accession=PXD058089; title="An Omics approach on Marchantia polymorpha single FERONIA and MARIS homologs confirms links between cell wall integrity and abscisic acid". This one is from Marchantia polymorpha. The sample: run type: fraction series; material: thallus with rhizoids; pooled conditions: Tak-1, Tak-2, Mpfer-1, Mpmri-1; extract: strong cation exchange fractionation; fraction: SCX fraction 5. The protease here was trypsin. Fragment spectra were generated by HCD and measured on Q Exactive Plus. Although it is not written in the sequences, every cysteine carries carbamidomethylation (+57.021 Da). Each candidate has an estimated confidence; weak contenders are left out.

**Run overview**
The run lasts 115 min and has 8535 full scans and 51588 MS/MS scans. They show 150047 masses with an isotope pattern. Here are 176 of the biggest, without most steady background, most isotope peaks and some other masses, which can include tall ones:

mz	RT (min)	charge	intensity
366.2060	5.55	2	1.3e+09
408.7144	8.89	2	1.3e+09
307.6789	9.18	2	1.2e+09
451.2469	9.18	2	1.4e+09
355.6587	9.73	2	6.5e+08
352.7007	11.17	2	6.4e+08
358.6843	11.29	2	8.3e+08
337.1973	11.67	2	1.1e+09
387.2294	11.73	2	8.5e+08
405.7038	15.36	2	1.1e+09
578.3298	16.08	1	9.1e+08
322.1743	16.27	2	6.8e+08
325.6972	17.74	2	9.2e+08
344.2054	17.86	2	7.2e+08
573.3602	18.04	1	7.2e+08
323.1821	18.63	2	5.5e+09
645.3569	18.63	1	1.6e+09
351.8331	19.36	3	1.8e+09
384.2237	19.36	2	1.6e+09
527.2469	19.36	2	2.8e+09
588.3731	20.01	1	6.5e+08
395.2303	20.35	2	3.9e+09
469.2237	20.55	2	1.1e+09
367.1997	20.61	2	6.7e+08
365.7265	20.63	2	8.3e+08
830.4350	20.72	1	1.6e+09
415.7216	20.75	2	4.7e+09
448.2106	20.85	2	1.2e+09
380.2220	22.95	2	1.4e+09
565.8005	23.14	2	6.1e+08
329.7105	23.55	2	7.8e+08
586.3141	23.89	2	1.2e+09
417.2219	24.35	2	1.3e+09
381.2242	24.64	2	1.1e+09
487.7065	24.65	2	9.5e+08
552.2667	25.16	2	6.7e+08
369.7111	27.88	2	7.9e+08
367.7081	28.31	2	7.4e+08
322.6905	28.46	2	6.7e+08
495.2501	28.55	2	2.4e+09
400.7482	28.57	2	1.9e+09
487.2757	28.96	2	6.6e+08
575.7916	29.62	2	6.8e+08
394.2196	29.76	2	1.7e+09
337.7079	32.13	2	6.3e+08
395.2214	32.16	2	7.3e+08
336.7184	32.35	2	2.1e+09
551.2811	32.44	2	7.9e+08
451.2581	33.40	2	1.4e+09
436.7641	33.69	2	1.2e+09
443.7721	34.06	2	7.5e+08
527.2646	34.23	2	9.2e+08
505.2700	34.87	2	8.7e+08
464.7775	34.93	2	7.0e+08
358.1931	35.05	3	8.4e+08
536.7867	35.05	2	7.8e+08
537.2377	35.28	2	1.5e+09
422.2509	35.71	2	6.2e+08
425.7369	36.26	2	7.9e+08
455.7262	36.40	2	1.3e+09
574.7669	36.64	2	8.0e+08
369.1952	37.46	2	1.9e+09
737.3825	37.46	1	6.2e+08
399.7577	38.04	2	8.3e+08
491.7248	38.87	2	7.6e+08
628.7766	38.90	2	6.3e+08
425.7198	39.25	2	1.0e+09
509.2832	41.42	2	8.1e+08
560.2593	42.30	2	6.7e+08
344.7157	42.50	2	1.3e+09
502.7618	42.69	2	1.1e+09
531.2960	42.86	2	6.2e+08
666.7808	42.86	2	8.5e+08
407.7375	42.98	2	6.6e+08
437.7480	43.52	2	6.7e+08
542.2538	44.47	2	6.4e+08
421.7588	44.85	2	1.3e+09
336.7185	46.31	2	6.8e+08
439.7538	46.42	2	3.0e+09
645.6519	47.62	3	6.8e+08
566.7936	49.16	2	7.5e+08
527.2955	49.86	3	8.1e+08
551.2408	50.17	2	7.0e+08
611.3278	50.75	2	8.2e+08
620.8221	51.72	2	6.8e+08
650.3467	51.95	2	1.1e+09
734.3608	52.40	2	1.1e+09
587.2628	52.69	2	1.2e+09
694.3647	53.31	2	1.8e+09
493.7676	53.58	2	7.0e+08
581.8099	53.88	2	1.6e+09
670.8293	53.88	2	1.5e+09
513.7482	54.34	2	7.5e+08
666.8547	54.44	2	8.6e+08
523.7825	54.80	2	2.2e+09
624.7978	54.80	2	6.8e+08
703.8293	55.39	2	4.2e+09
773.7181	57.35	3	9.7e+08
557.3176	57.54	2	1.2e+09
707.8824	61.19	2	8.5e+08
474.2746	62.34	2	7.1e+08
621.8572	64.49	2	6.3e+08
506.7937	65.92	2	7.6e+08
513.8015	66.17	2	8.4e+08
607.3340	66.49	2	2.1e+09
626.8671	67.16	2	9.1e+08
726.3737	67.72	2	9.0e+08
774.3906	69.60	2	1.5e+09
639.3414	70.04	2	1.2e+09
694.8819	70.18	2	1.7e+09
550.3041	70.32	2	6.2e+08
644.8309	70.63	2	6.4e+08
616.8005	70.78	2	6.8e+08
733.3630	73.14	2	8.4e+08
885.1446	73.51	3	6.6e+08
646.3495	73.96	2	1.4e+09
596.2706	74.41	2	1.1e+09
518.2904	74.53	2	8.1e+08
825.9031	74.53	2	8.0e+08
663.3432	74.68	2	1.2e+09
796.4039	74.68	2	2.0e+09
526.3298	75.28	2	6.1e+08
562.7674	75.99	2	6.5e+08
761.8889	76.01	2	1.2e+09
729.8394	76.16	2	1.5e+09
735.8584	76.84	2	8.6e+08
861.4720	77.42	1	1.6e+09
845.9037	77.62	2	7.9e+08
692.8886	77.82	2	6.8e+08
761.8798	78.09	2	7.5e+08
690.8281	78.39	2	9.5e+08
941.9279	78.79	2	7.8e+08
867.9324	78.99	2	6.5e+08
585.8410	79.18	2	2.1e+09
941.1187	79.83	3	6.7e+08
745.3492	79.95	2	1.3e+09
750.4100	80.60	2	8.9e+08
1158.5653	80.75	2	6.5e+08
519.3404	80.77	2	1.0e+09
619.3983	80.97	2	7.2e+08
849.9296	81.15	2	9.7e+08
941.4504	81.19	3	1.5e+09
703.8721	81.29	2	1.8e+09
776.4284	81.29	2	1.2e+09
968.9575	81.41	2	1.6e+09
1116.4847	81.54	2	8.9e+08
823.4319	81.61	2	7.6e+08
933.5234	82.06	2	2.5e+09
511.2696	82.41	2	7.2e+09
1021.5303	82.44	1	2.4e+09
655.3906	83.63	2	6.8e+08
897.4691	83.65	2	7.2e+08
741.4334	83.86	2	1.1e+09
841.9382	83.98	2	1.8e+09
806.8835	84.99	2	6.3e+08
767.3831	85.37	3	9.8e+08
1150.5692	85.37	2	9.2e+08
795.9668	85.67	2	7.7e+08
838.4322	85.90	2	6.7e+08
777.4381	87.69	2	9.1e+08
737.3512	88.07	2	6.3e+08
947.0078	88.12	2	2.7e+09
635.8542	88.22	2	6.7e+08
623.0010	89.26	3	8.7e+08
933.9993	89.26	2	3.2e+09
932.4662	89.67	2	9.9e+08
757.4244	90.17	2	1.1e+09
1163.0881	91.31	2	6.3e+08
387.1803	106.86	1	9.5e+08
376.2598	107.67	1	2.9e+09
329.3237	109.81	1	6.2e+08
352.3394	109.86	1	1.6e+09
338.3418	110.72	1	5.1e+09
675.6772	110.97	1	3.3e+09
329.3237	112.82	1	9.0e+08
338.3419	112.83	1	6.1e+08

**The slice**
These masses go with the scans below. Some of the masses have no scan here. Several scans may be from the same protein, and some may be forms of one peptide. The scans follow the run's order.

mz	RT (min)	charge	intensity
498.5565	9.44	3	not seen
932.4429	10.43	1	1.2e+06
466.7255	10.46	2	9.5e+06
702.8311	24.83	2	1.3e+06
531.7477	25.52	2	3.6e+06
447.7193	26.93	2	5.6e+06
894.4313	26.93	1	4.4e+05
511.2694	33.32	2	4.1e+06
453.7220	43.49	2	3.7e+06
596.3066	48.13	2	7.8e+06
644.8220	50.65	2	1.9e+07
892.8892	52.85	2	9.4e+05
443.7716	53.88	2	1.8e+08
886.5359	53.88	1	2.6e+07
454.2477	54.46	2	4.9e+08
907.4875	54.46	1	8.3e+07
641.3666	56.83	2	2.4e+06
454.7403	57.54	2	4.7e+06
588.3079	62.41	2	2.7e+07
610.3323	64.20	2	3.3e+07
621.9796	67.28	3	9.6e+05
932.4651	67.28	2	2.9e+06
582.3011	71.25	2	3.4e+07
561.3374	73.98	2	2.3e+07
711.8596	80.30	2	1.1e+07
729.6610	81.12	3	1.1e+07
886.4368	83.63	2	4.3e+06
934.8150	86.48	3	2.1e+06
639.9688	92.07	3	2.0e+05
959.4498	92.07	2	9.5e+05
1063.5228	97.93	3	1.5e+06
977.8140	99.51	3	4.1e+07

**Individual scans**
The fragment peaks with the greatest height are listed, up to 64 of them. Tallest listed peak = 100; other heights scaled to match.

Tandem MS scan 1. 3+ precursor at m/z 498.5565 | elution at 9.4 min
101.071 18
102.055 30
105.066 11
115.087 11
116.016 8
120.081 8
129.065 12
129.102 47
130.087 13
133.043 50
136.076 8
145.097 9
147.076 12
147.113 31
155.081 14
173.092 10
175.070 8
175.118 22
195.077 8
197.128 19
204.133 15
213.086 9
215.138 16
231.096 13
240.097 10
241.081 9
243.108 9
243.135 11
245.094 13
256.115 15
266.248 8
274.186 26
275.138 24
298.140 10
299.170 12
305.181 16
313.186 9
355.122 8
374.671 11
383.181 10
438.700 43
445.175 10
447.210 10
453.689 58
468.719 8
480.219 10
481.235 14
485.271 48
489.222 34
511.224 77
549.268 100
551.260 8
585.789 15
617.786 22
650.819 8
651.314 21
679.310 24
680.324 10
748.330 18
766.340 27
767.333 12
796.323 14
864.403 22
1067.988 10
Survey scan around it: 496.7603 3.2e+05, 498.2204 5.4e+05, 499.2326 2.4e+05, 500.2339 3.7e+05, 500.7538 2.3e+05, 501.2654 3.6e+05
Marked peaks: no ion series assigned
Match: not identified

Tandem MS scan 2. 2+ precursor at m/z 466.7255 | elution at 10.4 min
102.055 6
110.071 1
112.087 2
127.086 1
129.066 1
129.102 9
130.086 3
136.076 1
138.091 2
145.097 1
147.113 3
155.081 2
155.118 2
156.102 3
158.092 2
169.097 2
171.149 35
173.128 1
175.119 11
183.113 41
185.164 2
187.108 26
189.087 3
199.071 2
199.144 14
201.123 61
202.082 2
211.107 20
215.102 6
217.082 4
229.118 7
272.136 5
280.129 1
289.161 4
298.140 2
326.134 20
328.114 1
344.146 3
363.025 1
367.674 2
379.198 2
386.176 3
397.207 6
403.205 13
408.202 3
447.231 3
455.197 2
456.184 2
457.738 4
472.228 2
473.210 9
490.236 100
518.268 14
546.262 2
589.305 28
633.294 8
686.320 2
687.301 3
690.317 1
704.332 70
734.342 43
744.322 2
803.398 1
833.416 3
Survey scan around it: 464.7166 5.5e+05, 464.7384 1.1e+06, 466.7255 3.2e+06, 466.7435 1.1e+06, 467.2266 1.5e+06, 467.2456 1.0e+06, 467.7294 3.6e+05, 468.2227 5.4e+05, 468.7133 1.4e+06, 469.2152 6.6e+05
Marked peaks:
y1 +R 175.119
y2 +N 289.161
y3 +N 403.205
y4 +S 490.236
y5 +V 589.305
y6 +D 704.332
y7 +V 803.398
b2 +EV 229.118
b3 +D 344.146
y1-NH3 158.092
y2-NH3 272.136
y3-NH3 386.176
y4-H2O 472.228
y4-NH3 473.210
y6-H2O 686.320
y6-NH3 687.301
b2-H2O 211.107
b3-H2O 326.134
a1 102.055
a2 201.123
int(VS-H2O) 169.097
int(VS) 187.108
int(SN) 202.082
int(VD) 215.102
Imm-R-NH3 112.087
Match: EVDVSNNR, confident
Protein: 40S ribosomal protein S7 (AXG93_1175s1600, A0A176VMJ0)

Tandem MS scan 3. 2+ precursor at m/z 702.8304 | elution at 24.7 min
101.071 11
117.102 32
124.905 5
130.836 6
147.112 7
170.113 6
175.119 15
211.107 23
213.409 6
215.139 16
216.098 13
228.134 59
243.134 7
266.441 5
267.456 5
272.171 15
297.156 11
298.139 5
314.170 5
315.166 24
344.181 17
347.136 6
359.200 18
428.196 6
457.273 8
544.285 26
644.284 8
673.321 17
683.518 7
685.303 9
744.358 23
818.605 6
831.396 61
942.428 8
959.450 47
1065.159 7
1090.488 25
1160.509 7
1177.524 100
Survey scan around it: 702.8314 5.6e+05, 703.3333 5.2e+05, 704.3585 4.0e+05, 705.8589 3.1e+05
Marked peaks:
y1 +R 175.119
y2 +P 272.171
y3 +S 359.200
y5 +GQ 544.285
y6 +E 673.321
y7 +A 744.358
y8 +S 831.396
y9 +Q 959.450
y10 +M 1090.488
y11 +S 1177.524
b2 +VQ 228.134
b3 +S 315.166
y9-NH3 942.428
y11-NH3 1160.509
b2-NH3 211.107
b3-H2O 297.156
b3-NH3 298.139
b4-H2O 428.196
int(QS) 216.098
int(QSM) 347.136
Imm-Q 101.071
Match: VQSMQSAEGQSPR, confident
Protein: 40S ribosomal protein S7 (AXG93_1175s1600, A0A176VMJ0)

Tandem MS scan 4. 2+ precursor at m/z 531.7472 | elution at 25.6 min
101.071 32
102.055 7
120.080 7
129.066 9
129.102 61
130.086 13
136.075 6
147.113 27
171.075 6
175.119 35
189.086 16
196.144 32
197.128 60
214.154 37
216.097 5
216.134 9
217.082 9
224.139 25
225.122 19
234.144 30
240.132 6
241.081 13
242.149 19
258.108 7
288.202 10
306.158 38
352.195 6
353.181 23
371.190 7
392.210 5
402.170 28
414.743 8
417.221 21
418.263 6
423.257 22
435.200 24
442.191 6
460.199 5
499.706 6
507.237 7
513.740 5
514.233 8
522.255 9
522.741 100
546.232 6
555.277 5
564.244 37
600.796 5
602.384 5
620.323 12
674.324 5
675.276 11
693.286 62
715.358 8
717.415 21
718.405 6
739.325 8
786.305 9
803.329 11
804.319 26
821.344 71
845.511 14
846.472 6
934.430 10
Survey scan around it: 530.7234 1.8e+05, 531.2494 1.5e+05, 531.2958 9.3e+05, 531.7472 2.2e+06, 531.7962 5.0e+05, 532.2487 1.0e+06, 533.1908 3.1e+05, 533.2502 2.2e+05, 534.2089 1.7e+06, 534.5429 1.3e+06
Marked peaks:
y1 +R 175.119
y2 +M 306.158
y3 +E 435.200
y4 +E 564.244
y5 +E 693.286
y6 +Q 821.344
y7 +L 934.430
b2 +QL 242.149
y4-H2O 546.232
y5-H2O 675.276
y6-H2O 803.329
y6-NH3 804.319
y6-H2O(2+) 402.170
b2-H2O 224.139
b2-NH3 225.122
b3-H2O 352.195
b3-NH3 353.181
b6-H2O 739.325
a1 101.071
a2 214.154
prec-H2O(2+) 522.741
int(QE) 258.108
int(LQE) 371.190
Imm-E 102.055
Match: QLQEEEMR, confident
Protein: Cwf15/Cwc15 cell cycle control protein (AXG93_2964s1190, A0A176VKH4)

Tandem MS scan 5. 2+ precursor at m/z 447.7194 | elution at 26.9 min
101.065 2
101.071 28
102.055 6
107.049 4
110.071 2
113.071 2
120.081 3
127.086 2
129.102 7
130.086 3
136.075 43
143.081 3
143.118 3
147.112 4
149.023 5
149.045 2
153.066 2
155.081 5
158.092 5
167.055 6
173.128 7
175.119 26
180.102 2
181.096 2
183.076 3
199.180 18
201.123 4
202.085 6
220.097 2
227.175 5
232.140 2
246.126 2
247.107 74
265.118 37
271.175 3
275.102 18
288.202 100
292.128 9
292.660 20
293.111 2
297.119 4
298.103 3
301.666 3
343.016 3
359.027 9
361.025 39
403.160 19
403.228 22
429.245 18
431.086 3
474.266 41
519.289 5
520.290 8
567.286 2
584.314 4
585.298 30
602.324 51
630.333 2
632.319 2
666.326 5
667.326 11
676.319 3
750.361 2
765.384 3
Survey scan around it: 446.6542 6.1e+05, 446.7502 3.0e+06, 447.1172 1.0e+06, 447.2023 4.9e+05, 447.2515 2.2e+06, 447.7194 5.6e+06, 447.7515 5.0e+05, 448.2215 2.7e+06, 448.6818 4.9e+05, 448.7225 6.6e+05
Marked peaks:
y1 +R 175.119
y2 +L 288.202
y3 +D 403.228
y4 +A 474.266
y5 +Q 602.324
y5(2+) 301.666
y6 +Y 765.384
b2 +EY 293.111
y1-NH3 158.092
y2-NH3 271.175
y5-H2O 584.314
y5-NH3 585.298
y5-H2O(2+) 292.660
b2-H2O 275.102
b3-H2O 403.160
a1 102.055
a2 265.118
int(YQ) 292.128
Imm-Q 101.071
Imm-Y 136.075
Match: EYQADLR, confident
Protein: C3H1-type domain-containing protein (AXG93_1112s1200, A0A176WBT3)

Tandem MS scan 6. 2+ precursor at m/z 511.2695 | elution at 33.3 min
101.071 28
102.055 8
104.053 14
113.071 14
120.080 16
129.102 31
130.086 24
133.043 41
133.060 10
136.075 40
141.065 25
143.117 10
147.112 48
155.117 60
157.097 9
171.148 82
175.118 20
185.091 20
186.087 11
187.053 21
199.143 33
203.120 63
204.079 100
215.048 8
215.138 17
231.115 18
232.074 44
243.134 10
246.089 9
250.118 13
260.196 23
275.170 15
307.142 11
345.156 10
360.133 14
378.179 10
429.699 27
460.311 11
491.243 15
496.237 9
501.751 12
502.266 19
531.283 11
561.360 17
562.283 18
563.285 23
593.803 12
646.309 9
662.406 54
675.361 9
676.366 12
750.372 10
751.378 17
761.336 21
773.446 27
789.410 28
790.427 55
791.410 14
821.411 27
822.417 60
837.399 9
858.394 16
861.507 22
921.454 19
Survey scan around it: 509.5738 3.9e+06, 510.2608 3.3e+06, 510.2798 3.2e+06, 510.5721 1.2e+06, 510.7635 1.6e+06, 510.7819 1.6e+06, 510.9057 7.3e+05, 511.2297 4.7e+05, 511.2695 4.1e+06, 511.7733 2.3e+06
Marked peaks:
y1 +K 147.112
y2 +L 260.196
y4 +SL 460.311
y5 +T 561.360
y6 +T 662.406
y8 +AQ 861.507
b2 +CA 232.074
b3 +Q 360.133
y1-H2O 129.102
y1-NH3 130.086
y7-NH3 773.446
b8-NH3 858.394
a1 133.043
a2 204.079
prec-H2O(2+) 502.266
Imm-Q 101.071
Match: CAQTTSLLK, confident
Protein: GCK domain-containing protein (AXG93_374s1030, A0A176WKJ9)

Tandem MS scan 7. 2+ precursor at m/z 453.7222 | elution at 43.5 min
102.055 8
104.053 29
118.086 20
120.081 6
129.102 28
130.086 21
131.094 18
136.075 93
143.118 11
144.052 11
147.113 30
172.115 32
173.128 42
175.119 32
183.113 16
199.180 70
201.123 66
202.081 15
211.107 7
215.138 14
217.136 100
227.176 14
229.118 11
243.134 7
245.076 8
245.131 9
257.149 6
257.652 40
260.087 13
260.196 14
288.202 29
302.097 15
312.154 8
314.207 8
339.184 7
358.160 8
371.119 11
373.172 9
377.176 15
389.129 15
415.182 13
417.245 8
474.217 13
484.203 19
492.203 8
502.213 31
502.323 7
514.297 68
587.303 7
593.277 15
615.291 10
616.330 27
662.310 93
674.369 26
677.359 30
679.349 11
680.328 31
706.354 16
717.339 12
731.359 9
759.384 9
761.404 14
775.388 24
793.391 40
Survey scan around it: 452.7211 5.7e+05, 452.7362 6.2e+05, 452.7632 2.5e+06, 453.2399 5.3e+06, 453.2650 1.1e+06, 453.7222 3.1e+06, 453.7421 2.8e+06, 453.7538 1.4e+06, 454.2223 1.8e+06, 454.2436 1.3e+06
Marked peaks:
y1 +R 175.119
y3 +SD 377.176
y4 +D 492.203
y6 +GL 662.310
y7 +I 775.388
b2 +MI 245.131
a2 217.136
int(GLDS) 373.172
Imm-M 104.053
Match: MIGLDSDR, confident
Protein: L-ascorbate peroxidase (AXG93_4698s1350, A0A176VHU4)

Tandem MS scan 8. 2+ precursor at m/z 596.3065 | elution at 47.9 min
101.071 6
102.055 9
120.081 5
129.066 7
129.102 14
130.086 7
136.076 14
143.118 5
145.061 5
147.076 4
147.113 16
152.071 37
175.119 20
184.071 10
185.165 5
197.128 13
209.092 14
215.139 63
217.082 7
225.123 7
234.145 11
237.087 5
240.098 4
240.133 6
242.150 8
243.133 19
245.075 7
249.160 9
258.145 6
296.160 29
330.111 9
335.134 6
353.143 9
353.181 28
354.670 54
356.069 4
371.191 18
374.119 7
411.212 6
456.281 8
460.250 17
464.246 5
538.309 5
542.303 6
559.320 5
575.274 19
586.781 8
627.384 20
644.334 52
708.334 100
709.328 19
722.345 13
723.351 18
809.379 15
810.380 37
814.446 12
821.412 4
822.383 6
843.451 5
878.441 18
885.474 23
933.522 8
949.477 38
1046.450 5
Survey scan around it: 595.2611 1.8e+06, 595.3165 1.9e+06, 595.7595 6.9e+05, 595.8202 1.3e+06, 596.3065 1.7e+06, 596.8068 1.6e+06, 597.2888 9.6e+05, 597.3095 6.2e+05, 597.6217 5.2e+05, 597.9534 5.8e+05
Marked peaks:
y1 +R 175.119
y4 +TTS 464.246
y6 +PM[Oxidation] 708.334
y6(2+) 354.670
y7 +L 821.412
y7(2+) 411.212
y8 +G 878.441
y9 +A 949.477
b2 +EI 243.133
b4 +AG 371.191
y6-CH4SO 644.334
y8-CH4SO 814.446
y9-CH4SO 885.474
b2-H2O 225.123
b3-H2O 296.160
b4-H2O 353.181
a1 102.055
a2 215.139
int(AG-CO) 101.071
int(AG) 129.066
int(IAG) 242.150
Match: EIAGLPM[Oxidation]TTSR, confident
Protein: NAD(P)H-quinone oxidoreductase subunit N, chloroplastic (AXG93_2175s1320, A0A176W696)

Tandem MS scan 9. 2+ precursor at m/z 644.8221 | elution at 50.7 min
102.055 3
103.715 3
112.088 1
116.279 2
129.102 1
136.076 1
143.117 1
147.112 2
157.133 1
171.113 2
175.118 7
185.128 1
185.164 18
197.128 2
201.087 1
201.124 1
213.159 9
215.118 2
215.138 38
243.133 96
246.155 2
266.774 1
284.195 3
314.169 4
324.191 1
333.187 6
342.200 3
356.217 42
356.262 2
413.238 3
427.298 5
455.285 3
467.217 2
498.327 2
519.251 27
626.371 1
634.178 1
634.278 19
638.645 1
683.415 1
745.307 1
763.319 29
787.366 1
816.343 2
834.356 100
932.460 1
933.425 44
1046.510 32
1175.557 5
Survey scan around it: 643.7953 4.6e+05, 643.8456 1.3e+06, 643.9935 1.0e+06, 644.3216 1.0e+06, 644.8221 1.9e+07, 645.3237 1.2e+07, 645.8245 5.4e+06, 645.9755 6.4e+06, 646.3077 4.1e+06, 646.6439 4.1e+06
Marked peaks:
y1 +R 175.118
y2 +A 246.155
y3 +S 333.187
y5 +GE 519.251
y6 +D 634.278
y7 +E 763.319
y8 +A 834.356
y9 +V 933.425
y9(2+) 467.217
y10 +L 1046.510
y11 +E 1175.557
b2 +LE 243.133
b3 +L 356.217
b4 +V 455.285
y7-H2O 745.307
y8-H2O 816.343
a2 215.138
int(VA-CO) 143.117
int(VA) 171.113
int(LV-CO) 185.164
int(AE) 201.087
int(LV) 213.159
int(LVA) 284.195
int(ELV-H2O) 324.191
int(ELV) 342.200
int(ELVA) 413.238
Imm-E 102.055
Imm-R-NH3 112.088
Match: LELVAEDGESAR, confident
Protein: GCK domain-containing protein (AXG93_374s1030, A0A176WKJ9)

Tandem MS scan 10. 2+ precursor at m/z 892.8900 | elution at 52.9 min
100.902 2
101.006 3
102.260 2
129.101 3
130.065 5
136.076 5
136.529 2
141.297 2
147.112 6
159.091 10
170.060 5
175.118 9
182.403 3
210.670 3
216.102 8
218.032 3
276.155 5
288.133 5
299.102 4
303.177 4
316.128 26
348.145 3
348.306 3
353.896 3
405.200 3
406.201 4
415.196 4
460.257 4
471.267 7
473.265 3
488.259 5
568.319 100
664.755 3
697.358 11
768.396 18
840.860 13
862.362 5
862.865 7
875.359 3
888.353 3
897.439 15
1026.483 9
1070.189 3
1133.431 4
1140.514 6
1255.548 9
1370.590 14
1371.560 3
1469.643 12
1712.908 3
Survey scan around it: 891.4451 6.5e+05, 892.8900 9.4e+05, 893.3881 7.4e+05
Marked peaks:
y1 +R 175.118
y2 +Q 303.177
y4 +PA 471.267
y5 +P 568.319
y6 +E 697.358
y7 +A 768.396
y8 +E 897.439
y9 +E 1026.483
y10 +N 1140.514
y11 +D 1255.548
y12 +D 1370.590
y13 +V 1469.643
b2 +WE 316.128
b3 +V 415.196
a2 288.133
Imm-W 159.091
Match: WEVDDNEEAEPPAQR, confident
Protein: C3H1-type domain-containing protein (AXG93_1112s1200, A0A176WBT3)

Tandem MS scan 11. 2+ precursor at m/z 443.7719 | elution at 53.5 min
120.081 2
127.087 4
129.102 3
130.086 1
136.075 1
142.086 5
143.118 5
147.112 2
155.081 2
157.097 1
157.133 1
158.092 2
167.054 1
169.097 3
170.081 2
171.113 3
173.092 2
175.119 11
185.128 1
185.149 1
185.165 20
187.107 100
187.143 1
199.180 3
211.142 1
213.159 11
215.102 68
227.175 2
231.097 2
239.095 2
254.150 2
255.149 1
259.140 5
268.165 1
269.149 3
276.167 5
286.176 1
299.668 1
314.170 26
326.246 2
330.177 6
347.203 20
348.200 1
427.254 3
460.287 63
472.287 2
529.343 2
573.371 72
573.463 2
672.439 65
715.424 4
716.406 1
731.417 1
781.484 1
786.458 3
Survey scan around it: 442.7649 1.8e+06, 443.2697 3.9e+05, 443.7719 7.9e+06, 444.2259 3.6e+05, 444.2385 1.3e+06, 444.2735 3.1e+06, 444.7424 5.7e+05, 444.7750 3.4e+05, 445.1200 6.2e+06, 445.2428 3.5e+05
Marked peaks:
y1 +R 175.119
y2 +T 276.167
y3 +A 347.203
y4 +I 460.287
y5 +I 573.371
y6 +V 672.439
b2 +DV 215.102
b3 +V 314.170
b4 +I 427.254
y1-NH3 158.092
y2-NH3 259.140
y3-NH3 330.177
a2 187.107
a3 286.176
int(AT-H2O) 155.081
int(IA-CO) 157.133
int(AT) 173.092
int(IA) 185.128
int(VI-CO) 185.165
int(II-CO) 199.180
int(VI) 213.159
int(II) 227.175
Match: DVVIIATR, confident
Protein: 40S ribosomal protein S7 (AXG93_1175s1600, A0A176VMJ0)

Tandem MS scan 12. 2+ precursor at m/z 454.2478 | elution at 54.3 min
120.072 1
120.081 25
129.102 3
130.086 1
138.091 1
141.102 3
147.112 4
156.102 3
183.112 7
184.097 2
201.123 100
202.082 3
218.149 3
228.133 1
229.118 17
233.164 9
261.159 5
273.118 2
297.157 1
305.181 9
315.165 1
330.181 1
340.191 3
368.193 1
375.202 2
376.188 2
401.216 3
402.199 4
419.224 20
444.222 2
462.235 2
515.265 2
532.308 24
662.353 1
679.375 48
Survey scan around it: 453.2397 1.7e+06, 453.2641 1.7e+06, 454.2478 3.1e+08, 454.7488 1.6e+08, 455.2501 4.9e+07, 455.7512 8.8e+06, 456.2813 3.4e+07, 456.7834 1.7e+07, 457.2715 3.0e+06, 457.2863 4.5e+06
Marked peaks:
y1 +K 147.112
y2 +A 218.149
y3 +S 305.181
y4 +N 419.224
y5 +I 532.308
y6 +F 679.375
y6(2+) 340.191
b2 +DL 229.118
b3 +F 376.188
y1-H2O 129.102
y1-NH3 130.086
y4-H2O 401.216
y4-NH3 402.199
y6-NH3 662.353
a2 201.123
int(NS) 202.082
int(IN) 228.133
int(LF-CO) 233.164
int(LF) 261.159
int(NSA) 273.118
int(INS-H2O) 297.157
int(INS) 315.165
int(FIN) 375.202
int(FINS) 462.235
Imm-F 120.081
Match: DLFINSAK, confident
Protein: 40S ribosomal protein S7 (AXG93_1175s1600, A0A176VMJ0)

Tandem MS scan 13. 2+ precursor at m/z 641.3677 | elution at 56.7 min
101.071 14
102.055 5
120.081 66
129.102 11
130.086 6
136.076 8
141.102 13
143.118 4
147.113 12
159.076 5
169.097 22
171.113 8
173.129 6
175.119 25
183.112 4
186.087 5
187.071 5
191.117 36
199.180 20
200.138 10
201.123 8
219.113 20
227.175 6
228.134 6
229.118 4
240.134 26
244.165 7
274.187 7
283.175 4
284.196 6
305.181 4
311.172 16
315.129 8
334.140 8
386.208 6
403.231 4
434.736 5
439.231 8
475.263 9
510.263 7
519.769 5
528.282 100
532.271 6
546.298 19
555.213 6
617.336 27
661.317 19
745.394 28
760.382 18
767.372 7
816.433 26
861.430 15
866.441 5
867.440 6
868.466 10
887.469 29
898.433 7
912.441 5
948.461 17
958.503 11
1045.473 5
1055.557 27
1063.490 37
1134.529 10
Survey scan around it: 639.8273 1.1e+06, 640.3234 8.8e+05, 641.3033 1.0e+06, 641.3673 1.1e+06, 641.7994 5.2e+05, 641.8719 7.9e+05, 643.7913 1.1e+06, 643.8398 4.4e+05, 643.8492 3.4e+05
Marked peaks:
y1 +R 175.119
y5 475.263
y6 +A 546.298
y7 +A 617.336
y8 +Q 745.394
y9 +A 816.433
y10 +A 887.469
y11 +A 958.503
y12 +P 1055.557
y12(2+) 528.282
b2 +LL 227.175
y12-NH3(2+) 519.769
a2 199.180
int(PAA) 240.134
int(PAAA) 311.172
int(PAAAQ) 439.231
int(PAAAQA) 510.263
Imm-Q 101.071
Match: LLPAAAQAASAAAR, confident
Protein: C3H1-type domain-containing protein (AXG93_1112s1200, A0A176WBT3)

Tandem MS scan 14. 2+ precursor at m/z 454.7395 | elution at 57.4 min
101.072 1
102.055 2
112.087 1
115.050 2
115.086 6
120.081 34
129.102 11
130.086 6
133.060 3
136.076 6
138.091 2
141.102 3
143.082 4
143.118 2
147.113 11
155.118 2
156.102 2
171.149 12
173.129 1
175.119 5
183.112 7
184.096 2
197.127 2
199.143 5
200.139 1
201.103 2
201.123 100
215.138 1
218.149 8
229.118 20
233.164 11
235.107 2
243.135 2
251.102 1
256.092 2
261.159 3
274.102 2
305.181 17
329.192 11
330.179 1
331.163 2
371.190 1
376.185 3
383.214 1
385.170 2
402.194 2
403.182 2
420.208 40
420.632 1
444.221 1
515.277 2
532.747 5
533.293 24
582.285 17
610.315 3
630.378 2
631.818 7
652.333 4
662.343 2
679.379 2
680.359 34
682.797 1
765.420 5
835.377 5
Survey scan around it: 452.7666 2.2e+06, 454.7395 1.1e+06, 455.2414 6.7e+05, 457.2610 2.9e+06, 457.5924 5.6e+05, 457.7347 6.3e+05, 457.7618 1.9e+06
Compared with scan 12, this peptide measures about 0.98 Da heavier. The peaks in common include scan 12's b2, b3, y1, y2 and y3. Moved by the same mass: that scan's y4 to 420.208, y5 to 533.293, y6 to 680.359.
Marked peaks:
y1 +K 147.113
y2 +A 218.149
y3 +S 305.181
y4 +N[Deamidated] 420.208
y5 +I 533.293
y6 +F 680.359
b2 +DL 229.118
b3 +F 376.185
y1-H2O 129.102
y1-NH3 130.086
y2-H2O 200.139
y4-H2O 402.194
y4-NH3 403.182
y5-H2O 515.277
y6-H2O 662.343
a2 201.123
int(LF-CO) 233.164
int(N[Deamidated]SA-H2O) 256.092
int(LF) 261.159
int(N[Deamidated]SA) 274.102
Imm-F 120.081
Match: DLFIN[Deamidated]SAK, confident
Protein: 40S ribosomal protein S7 (AXG93_1175s1600, A0A176VMJ0)

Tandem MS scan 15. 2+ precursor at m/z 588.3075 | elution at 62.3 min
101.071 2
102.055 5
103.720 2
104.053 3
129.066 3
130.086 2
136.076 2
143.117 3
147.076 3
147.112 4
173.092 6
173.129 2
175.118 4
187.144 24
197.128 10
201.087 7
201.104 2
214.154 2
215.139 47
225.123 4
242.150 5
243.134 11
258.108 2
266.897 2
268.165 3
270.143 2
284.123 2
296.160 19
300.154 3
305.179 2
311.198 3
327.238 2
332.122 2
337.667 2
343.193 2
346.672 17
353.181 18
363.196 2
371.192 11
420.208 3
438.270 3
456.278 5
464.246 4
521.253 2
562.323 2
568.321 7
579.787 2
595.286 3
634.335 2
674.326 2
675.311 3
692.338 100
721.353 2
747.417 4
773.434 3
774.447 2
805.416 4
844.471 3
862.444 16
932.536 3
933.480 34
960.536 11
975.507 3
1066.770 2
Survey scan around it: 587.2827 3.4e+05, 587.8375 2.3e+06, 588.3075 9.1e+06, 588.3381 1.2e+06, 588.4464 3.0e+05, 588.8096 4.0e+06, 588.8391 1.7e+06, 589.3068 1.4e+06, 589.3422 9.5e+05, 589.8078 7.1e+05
Against scan 8, this peptide measures about 16.00 Da lighter. The peaks in common include scan 8's b2, b4, y1 and y4. Shifted by that mass, divided by the ion's charge: scan 8's y6 to 692.338, y6(2+) to 346.672, y7 to 805.416, y8 to 862.444, y9 to 933.480.
Marked peaks:
y1 +R 175.118
y3 +TS 363.196
y4 +T 464.246
y5 +M 595.286
y6 +P 692.338
y6(2+) 346.672
y7 +L 805.416
y8 +G 862.444
y9 +A 933.480
b2 +EI 243.134
b4 +AG 371.192
y6-H2O 674.326
y6-NH3 675.311
y6-H2O(2+) 337.667
b2-H2O 225.123
b3-H2O 296.160
b4-H2O 353.181
a1 102.055
a2 215.139
int(AG-CO) 101.071
int(AG) 129.066
int(IAG) 242.150
int(GLP) 268.165
Imm-M 104.053
Match: EIAGLPMTTSR, confident
Protein: NAD(P)H-quinone oxidoreductase subunit N, chloroplastic (AXG93_2175s1320, A0A176W696)

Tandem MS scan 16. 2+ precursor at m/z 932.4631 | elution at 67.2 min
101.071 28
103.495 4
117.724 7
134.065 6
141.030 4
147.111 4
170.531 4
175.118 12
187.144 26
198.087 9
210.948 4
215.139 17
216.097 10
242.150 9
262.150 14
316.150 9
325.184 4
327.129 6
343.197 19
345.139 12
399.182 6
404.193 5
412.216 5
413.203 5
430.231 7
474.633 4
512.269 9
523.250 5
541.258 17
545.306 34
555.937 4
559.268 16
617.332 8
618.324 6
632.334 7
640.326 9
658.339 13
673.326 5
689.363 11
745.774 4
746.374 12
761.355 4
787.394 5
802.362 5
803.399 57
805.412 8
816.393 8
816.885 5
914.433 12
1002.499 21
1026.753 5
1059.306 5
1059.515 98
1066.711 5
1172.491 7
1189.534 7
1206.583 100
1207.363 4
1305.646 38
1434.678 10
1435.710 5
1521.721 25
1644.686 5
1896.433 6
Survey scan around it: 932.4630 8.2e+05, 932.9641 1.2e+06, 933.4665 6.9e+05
Marked peaks:
y1 +R 175.118
y2 +S 262.150
y5 +PSV 545.306
y6 +S 632.334
y7 +G 689.363
y8 +G 746.374
y9 +G 803.399
y11 +AQ 1002.499
y12 +G 1059.515
y13 +F 1206.583
y14 +V 1305.646
y15 +E 1434.678
y16 +S 1521.721
y16(2+) 761.355
b2 +TL 215.139
b3 +Q 343.197
b4 +S 430.231
b5 +E 559.268
b6 +V 658.339
b7 +F 805.412
y10-NH3 914.433
y17-H2O(2+) 816.393
y17-NH3(2+) 816.885
b3-H2O 325.184
b4-H2O 412.216
b4-NH3 413.203
b5-H2O 541.258
b6-H2O 640.326
b7-H2O 787.394
a2 187.144
int(QS-H2O) 198.087
int(QS) 216.097
int(LQ) 242.150
int(SEV) 316.150
int(QSE-H2O) 327.129
int(QSE) 345.139
int(FGAQ) 404.193
Imm-Q 101.071
Match: TLQSEVFGAQGGGSPSVSR, confident
Protein: 40S ribosomal protein S7 (AXG93_1175s1600, A0A176VMJ0)

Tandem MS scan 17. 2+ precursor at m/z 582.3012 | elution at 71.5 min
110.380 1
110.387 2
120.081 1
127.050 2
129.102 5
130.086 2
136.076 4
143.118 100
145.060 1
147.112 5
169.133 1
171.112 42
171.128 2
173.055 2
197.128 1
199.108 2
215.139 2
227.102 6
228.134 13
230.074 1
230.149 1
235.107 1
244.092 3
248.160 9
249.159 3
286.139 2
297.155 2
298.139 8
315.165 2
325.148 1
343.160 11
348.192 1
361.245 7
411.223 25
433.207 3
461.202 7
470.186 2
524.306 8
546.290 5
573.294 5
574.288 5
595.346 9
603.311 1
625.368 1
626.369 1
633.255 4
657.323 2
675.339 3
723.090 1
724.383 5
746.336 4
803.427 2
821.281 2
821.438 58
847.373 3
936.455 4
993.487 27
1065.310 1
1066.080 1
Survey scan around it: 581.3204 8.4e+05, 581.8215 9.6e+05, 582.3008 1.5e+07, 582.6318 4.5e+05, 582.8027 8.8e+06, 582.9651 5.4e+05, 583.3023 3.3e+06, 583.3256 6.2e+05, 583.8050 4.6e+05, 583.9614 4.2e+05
Marked peaks:
y1 +K 147.112
y2 +T 248.160
y3 +L 361.245
y4 +Y 524.306
y5 +A 595.346
y6 +E 724.383
y7 +P 821.438
y7(2+) 411.223
y9 +GD 993.487
b2 +GL 171.112
b3 +G 228.134
b4 +D 343.160
y1-H2O 129.102
y1-NH3 130.086
y2-H2O 230.149
y7-H2O 803.427
b4-H2O 325.148
a2 143.118
a4 315.165
prec-H2O(2+) 573.294
int(GD-CO) 145.060
int(GD) 173.055
int(LT-H2O) 197.128
int(PE-CO) 199.108
int(LT) 215.139
int(PE) 227.102
int(AY) 235.107
int(LGD) 286.139
int(PEA) 298.139
int(AYL) 348.192
int(PEAY) 461.202
int(PEAYL) 574.288
Imm-Y 136.076
Match: GLGDPEAYLTK, confident
Protein: NAD(P)H-quinone oxidoreductase subunit N, chloroplastic (AXG93_2175s1320, A0A176W696)

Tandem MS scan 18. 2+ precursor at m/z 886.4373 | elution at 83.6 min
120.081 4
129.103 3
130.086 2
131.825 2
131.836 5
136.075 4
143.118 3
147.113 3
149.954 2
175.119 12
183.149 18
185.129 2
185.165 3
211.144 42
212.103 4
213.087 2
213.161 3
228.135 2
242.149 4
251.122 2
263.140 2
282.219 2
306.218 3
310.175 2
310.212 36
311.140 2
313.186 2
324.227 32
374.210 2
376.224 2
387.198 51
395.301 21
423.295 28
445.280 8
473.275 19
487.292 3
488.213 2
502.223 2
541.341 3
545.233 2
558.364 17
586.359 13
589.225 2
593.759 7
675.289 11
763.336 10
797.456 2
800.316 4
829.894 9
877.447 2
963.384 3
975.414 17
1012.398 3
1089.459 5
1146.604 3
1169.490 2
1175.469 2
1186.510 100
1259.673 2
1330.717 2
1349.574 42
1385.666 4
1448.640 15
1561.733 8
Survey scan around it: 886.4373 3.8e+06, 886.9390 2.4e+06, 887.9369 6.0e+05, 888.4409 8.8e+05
Marked peaks:
y1 +R 175.119
y3 +PD 387.198
y4 +D 502.223
y6 +NF 763.336
y8 +PD 975.414
y8(2+) 488.213
y9 +N 1089.459
y9(2+) 545.233
y10 +P 1186.510
y10(2+) 593.759
y11 +Y 1349.574
y11(2+) 675.289
y12 +V 1448.640
y13 +L 1561.733
y14(2+) +P 829.894
b2 +LP 211.144
b3 +L 324.227
b4 +V 423.295
b5 +Y 586.359
b7 +PN 797.456
b12 1385.666
y10-NH3 1169.490
b3-H2O 306.218
a2 183.149
a4 395.301
a5 558.364
int(LV-CO) 185.165
int(PN) 212.103
int(PD) 213.087
int(LV) 213.161
int(VY) 263.140
int(PLV) 310.212
int(LVY) 376.224
int(PLVY) 473.275
int(PDNFD) 589.225
Imm-F 120.081
Imm-Y 136.075
Match: LPLVYPNPDNFDPDR, confident
Protein: sterol 14alpha-demethylase (AXG93_2035s1310, A0A176VPB2)

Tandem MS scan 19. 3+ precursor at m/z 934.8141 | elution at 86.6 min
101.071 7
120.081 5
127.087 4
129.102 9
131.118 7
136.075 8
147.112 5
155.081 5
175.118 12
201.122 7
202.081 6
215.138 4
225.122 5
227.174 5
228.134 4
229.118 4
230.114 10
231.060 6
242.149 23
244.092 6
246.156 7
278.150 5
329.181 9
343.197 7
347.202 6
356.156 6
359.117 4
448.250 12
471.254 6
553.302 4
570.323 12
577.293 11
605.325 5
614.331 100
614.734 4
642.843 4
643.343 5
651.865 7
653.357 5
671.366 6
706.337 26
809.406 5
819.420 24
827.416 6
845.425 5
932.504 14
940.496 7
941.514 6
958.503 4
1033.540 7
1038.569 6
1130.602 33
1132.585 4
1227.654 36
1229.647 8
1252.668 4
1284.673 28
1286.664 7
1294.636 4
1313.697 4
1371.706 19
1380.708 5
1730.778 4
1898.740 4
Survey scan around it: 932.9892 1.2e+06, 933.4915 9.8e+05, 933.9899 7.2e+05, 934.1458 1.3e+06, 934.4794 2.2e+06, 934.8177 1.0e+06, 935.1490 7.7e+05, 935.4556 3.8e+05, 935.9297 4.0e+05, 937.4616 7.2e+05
Marked peaks:
y1 +R 175.118
y2 +A 246.156
y3 +T 347.202
y4 +T 448.250
y5 +E 577.293
y6 +E 706.337
y7 +L 819.420
y8 +L 932.504
y9 +T 1033.540
y10 +P 1130.602
y11 +P 1227.654
y11(2+) 614.331
y12 +G 1284.673
y12(2+) 642.843
y13 +S 1371.706
b2 +LQ 242.149
b3 +T 343.197
b4 +Q 471.254
b5 +V 570.323
b6 +T 671.366
y11-H2O(2+) 605.325
b2-NH3 225.122
b5-NH3 553.302
b6-H2O 653.357
b8-H2O 827.416
int(GP-CO) 127.087
int(GP) 155.081
int(VT) 201.122
int(TL) 215.138
int(IL) 227.174
int(QV) 228.134
int(LD) 229.118
int(QT) 230.114
int(DD) 231.060
int(DQ) 244.092
int(TQV) 329.181
int(DDQ) 359.117
Imm-Q 101.071
y12(2+) M+1 643.343
Match: LQTQVTSSILDDQSGPPTLLEETTAR picked at isotope +2, confident
Protein: 40S ribosomal protein S7 (AXG93_1175s1600, A0A176VMJ0)

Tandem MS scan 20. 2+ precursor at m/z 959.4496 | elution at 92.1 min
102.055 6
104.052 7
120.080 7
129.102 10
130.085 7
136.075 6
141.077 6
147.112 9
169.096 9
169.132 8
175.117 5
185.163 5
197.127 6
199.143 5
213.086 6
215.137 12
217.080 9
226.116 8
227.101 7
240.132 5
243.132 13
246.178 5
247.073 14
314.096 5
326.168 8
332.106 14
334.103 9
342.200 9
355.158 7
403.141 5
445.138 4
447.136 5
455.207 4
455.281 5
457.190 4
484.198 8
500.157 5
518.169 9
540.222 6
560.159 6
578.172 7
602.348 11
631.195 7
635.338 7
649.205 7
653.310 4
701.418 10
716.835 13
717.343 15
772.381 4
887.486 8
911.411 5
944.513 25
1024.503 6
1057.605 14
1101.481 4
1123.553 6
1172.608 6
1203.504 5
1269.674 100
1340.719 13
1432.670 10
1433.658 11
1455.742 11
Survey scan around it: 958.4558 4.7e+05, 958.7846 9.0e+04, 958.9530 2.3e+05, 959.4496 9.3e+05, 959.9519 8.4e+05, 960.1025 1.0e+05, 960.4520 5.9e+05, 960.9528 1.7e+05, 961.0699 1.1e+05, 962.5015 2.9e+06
Marked peaks:
y1 +K 147.112
y2 +V 246.178
y5 +NEL 602.348
y6 +V 701.418
y7 +W 887.486
y8 +G 944.513
y9 +L 1057.605
y10 +D 1172.608
y11 +P 1269.674
y11(2+) 635.338
y12 +A 1340.719
y13 +D 1455.742
b2 +MD 247.073
b3 +S 334.103
b5 +ED 578.172
b6 +A 649.205
y1-H2O 129.102
y1-NH3 130.085
b4-H2O 445.138
b5-H2O 560.159
b6-H2O 631.195
int(AP) 169.096
int(PD) 213.086
int(EL-CO) 215.137
int(SE) 217.080
int(EL) 243.132
int(DSE-H2O) 314.096
int(PDL) 326.168
int(DSE) 332.106
int(ELV) 342.200
int(SEDA) 403.141
int(DSED) 447.136
Imm-E 102.055
Imm-M 104.052
Match: MDSEDAPDLGWVNELVK, confident
Protein: C3H1-type domain-containing protein (AXG93_1112s1200, A0A176WBT3)

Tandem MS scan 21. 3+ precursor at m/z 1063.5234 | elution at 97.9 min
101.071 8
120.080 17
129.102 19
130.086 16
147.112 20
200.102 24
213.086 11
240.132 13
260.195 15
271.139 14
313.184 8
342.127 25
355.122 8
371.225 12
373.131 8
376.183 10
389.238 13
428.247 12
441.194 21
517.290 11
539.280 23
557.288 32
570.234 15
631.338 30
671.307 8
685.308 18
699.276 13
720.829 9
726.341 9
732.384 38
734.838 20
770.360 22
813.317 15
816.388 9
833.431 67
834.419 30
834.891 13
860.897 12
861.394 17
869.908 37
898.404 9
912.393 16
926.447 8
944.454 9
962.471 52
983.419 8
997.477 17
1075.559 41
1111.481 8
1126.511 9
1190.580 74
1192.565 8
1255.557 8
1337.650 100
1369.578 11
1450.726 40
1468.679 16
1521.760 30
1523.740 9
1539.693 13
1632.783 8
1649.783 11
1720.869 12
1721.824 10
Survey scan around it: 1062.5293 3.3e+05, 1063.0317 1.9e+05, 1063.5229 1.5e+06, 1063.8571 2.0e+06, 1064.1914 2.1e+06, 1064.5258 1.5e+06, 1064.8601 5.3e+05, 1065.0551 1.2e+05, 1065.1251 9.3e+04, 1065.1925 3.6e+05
Marked peaks:
y1 +K 147.112
y2 +L 260.195
y3 +E 389.238
y4 +Q 517.290
y5 +N 631.338
y6 +T 732.384
y7 +T 833.431
y8 +E 962.471
y9 +L 1075.559
y10 +D 1190.580
y11 +F 1337.650
y12 +L 1450.726
y13 +A 1521.760
y15 +AQ 1720.869
b4 428.247
b5 +E 557.288
b8 +PDE 898.404
b9 +V 997.477
b10 +E 1126.511
b11 +E 1255.557
b12(2+) +N 685.308
b13 +V 1468.679
b13(2+) 734.838
b14 +A 1539.693
b14(2+) 770.360
b16(2+) +QA 869.908
b17(2+) +L 926.447
y1-H2O 129.102
y1-NH3 130.086
y3-H2O 371.225
y8-H2O 944.454
y14-NH3 1632.783
b2-H2O 240.132
b5-H2O 539.280
b7-H2O(2+) 376.183
b8-NH3(2+) 441.194
b16-H2O(2+) 860.897
b16-NH3(2+) 861.394
int(AQ) 200.102
int(PD) 213.086
int(AQA) 271.139
int(QAL) 313.184
int(EPD) 342.127
int(EEN-H2O) 355.122
int(EEN) 373.131
int(PDEVE) 570.234
int(PDEVEE) 699.276
Imm-Q 101.071
Imm-F 120.080
Match: EKGLEPDEVEENVAQALFDLETTNQELK, confident
Protein: 40S ribosomal protein S7 (AXG93_1175s1600, A0A176VMJ0)

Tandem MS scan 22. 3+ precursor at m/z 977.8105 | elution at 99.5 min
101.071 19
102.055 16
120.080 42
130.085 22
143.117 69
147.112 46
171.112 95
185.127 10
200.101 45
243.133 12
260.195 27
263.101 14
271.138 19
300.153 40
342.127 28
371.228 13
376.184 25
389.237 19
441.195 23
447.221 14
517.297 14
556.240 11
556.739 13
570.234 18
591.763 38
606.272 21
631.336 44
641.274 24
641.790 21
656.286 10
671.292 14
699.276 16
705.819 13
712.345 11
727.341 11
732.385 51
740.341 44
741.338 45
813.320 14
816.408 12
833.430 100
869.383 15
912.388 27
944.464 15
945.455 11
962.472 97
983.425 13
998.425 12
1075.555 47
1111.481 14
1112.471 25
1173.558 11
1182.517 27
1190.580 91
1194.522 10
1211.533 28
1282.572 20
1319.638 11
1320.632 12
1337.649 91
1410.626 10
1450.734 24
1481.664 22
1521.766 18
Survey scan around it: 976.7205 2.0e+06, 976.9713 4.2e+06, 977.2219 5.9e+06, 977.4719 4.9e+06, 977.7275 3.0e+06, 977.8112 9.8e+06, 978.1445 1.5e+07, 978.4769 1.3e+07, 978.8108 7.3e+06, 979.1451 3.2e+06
Compared with scan 21, this peptide measures about 257.14 Da lighter. The peaks in common include that scan's y6, y7, y8, y9, y10, y11, y12 and y13. Moved by the same mass: scan 21's b4 to 171.112 (b2 here), b5 to 300.153 (b3 here), b8 to 641.274 (b6 here), b9 to 740.341 (b7 here), b10 to 869.383 (b8 here).
Marked peaks:
y1 +K 147.112
y2 +L 260.195
y3 +E 389.237
y4 +Q 517.297
y5 +N 631.336
y6 +T 732.385
y7 +T 833.430
y8 +E 962.472
y9 +L 1075.555
y10 +D 1190.580
y11 +F 1337.649
y12 +L 1450.734
y13 +A 1521.766
b2 +GL 171.112
b3 +E 300.153
b6 +PDE 641.274
b7 +V 740.341
b8 +E 869.383
b9 +E 998.425
b10 +N 1112.471
b11 +V 1211.533
b12 +A 1282.572
b13 +Q 1410.626
b14 +A 1481.664
y1-NH3 130.085
y3-H2O 371.228
y7-NH3 816.408
y8-H2O 944.464
y10-NH3 1173.558
y11-H2O 1319.638
y11-NH3 1320.632
a2 143.117
a7 712.345
int(AL) 185.127
int(AQ) 200.101
int(LE) 243.133
int(FD) 263.101
int(AQA) 271.138
int(EPD) 342.127
int(LFD) 376.184
int(PDEV) 441.195
int(ALFD) 447.221
int(PDEVE) 570.234
int(PDEVEE) 699.276
Imm-Q 101.071
Imm-E 102.055
Imm-F 120.080
Match: GLEPDEVEENVAQALFDLETTNQELK, confident
Protein: 40S ribosomal protein S7 (AXG93_1175s1600, A0A176VMJ0)

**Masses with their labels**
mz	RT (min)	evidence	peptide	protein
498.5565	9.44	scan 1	unassigned	-
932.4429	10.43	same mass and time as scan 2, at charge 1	EVDVSNNR	40S ribosomal protein S7 (A0A176VMJ0)
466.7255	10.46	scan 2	EVDVSNNR	40S ribosomal protein S7 (A0A176VMJ0)
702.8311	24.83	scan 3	VQSMQSAEGQSPR	40S ribosomal protein S7 (A0A176VMJ0)
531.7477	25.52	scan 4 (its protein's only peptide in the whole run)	QLQEEEMR	Cwf15/Cwc15 cell cycle control protein (A0A176VKH4) (rests on one peptide)
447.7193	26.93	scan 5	EYQADLR	C3H1-type domain-containing protein (A0A176WBT3)
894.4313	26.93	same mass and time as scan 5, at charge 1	EYQADLR	C3H1-type domain-containing protein (A0A176WBT3)
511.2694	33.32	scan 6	CAQTTSLLK	GCK domain-containing protein (A0A176WKJ9)
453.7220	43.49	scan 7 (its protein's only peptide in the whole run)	MIGLDSDR	L-ascorbate peroxidase (A0A176VHU4) (rests on one peptide)
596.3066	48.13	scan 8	EIAGLPM[Oxidation]TTSR	NAD(P)H-quinone oxidoreductase subunit N, chloroplastic (A0A176W696)
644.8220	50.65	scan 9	LELVAEDGESAR	GCK domain-containing protein (A0A176WKJ9)
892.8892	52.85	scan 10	WEVDDNEEAEPPAQR	C3H1-type domain-containing protein (A0A176WBT3)
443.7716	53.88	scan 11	DVVIIATR	40S ribosomal protein S7 (A0A176VMJ0)
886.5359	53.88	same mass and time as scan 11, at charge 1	DVVIIATR	40S ribosomal protein S7 (A0A176VMJ0)
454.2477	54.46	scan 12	DLFINSAK	40S ribosomal protein S7 (A0A176VMJ0)
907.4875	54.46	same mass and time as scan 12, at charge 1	DLFINSAK	40S ribosomal protein S7 (A0A176VMJ0)
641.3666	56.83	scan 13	LLPAAAQAASAAAR	C3H1-type domain-containing protein (A0A176WBT3)
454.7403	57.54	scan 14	DLFIN[Deamidated]SAK	40S ribosomal protein S7 (A0A176VMJ0)
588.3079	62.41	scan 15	EIAGLPMTTSR	NAD(P)H-quinone oxidoreductase subunit N, chloroplastic (A0A176W696)
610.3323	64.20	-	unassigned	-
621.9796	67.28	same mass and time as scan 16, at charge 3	TLQSEVFGAQGGGSPSVSR	40S ribosomal protein S7 (A0A176VMJ0)
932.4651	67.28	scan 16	TLQSEVFGAQGGGSPSVSR	40S ribosomal protein S7 (A0A176VMJ0)
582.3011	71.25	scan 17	GLGDPEAYLTK	NAD(P)H-quinone oxidoreductase subunit N, chloroplastic (A0A176W696)
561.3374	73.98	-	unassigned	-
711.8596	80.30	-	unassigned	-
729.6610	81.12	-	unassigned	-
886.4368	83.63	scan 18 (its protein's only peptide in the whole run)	LPLVYPNPDNFDPDR	sterol 14alpha-demethylase (A0A176VPB2) (rests on one peptide)
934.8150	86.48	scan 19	LQTQVTSSILDDQSGPPTLLEETTAR picked at isotope +2	40S ribosomal protein S7 (A0A176VMJ0)
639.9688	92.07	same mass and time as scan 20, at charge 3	MDSEDAPDLGWVNELVK	C3H1-type domain-containing protein (A0A176WBT3)
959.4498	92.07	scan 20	MDSEDAPDLGWVNELVK	C3H1-type domain-containing protein (A0A176WBT3)
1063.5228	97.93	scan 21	EKGLEPDEVEENVAQALFDLETTNQELK	40S ribosomal protein S7 (A0A176VMJ0)
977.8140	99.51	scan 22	GLEPDEVEENVAQALFDLETTNQELK	40S ribosomal protein S7 (A0A176VMJ0)

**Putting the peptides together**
- Scans 2, 3, 11, 12, 14, 16, 19, 21 and 22: 8 peptides of 40S ribosomal protein S7 (AXG93_1175s1600, A0A176VMJ0). These scans cover residues 37-62, 167-185, 187-199, 536-563, 568-583 and 617-624 of its 720 residues.
- Scans 5, 10, 13 and 20: 4 peptides of C3H1-type domain-containing protein (AXG93_1112s1200, A0A176WBT3). These scans cover residues 138-144, 296-309, 626-640 and 661-677 of its 734 residues.
- Scans 6 and 9: 2 peptides of GCK domain-containing protein (AXG93_374s1030, A0A176WKJ9). These scans cover residues 36-47 and 141-149 of its 312 residues.
- Scans 8, 15 and 17: 2 peptides of NAD(P)H-quinone oxidoreductase subunit N, chloroplastic (AXG93_2175s1320, A0A176W696). These scans cover residues 136-146 and 259-269 of its 299 residues.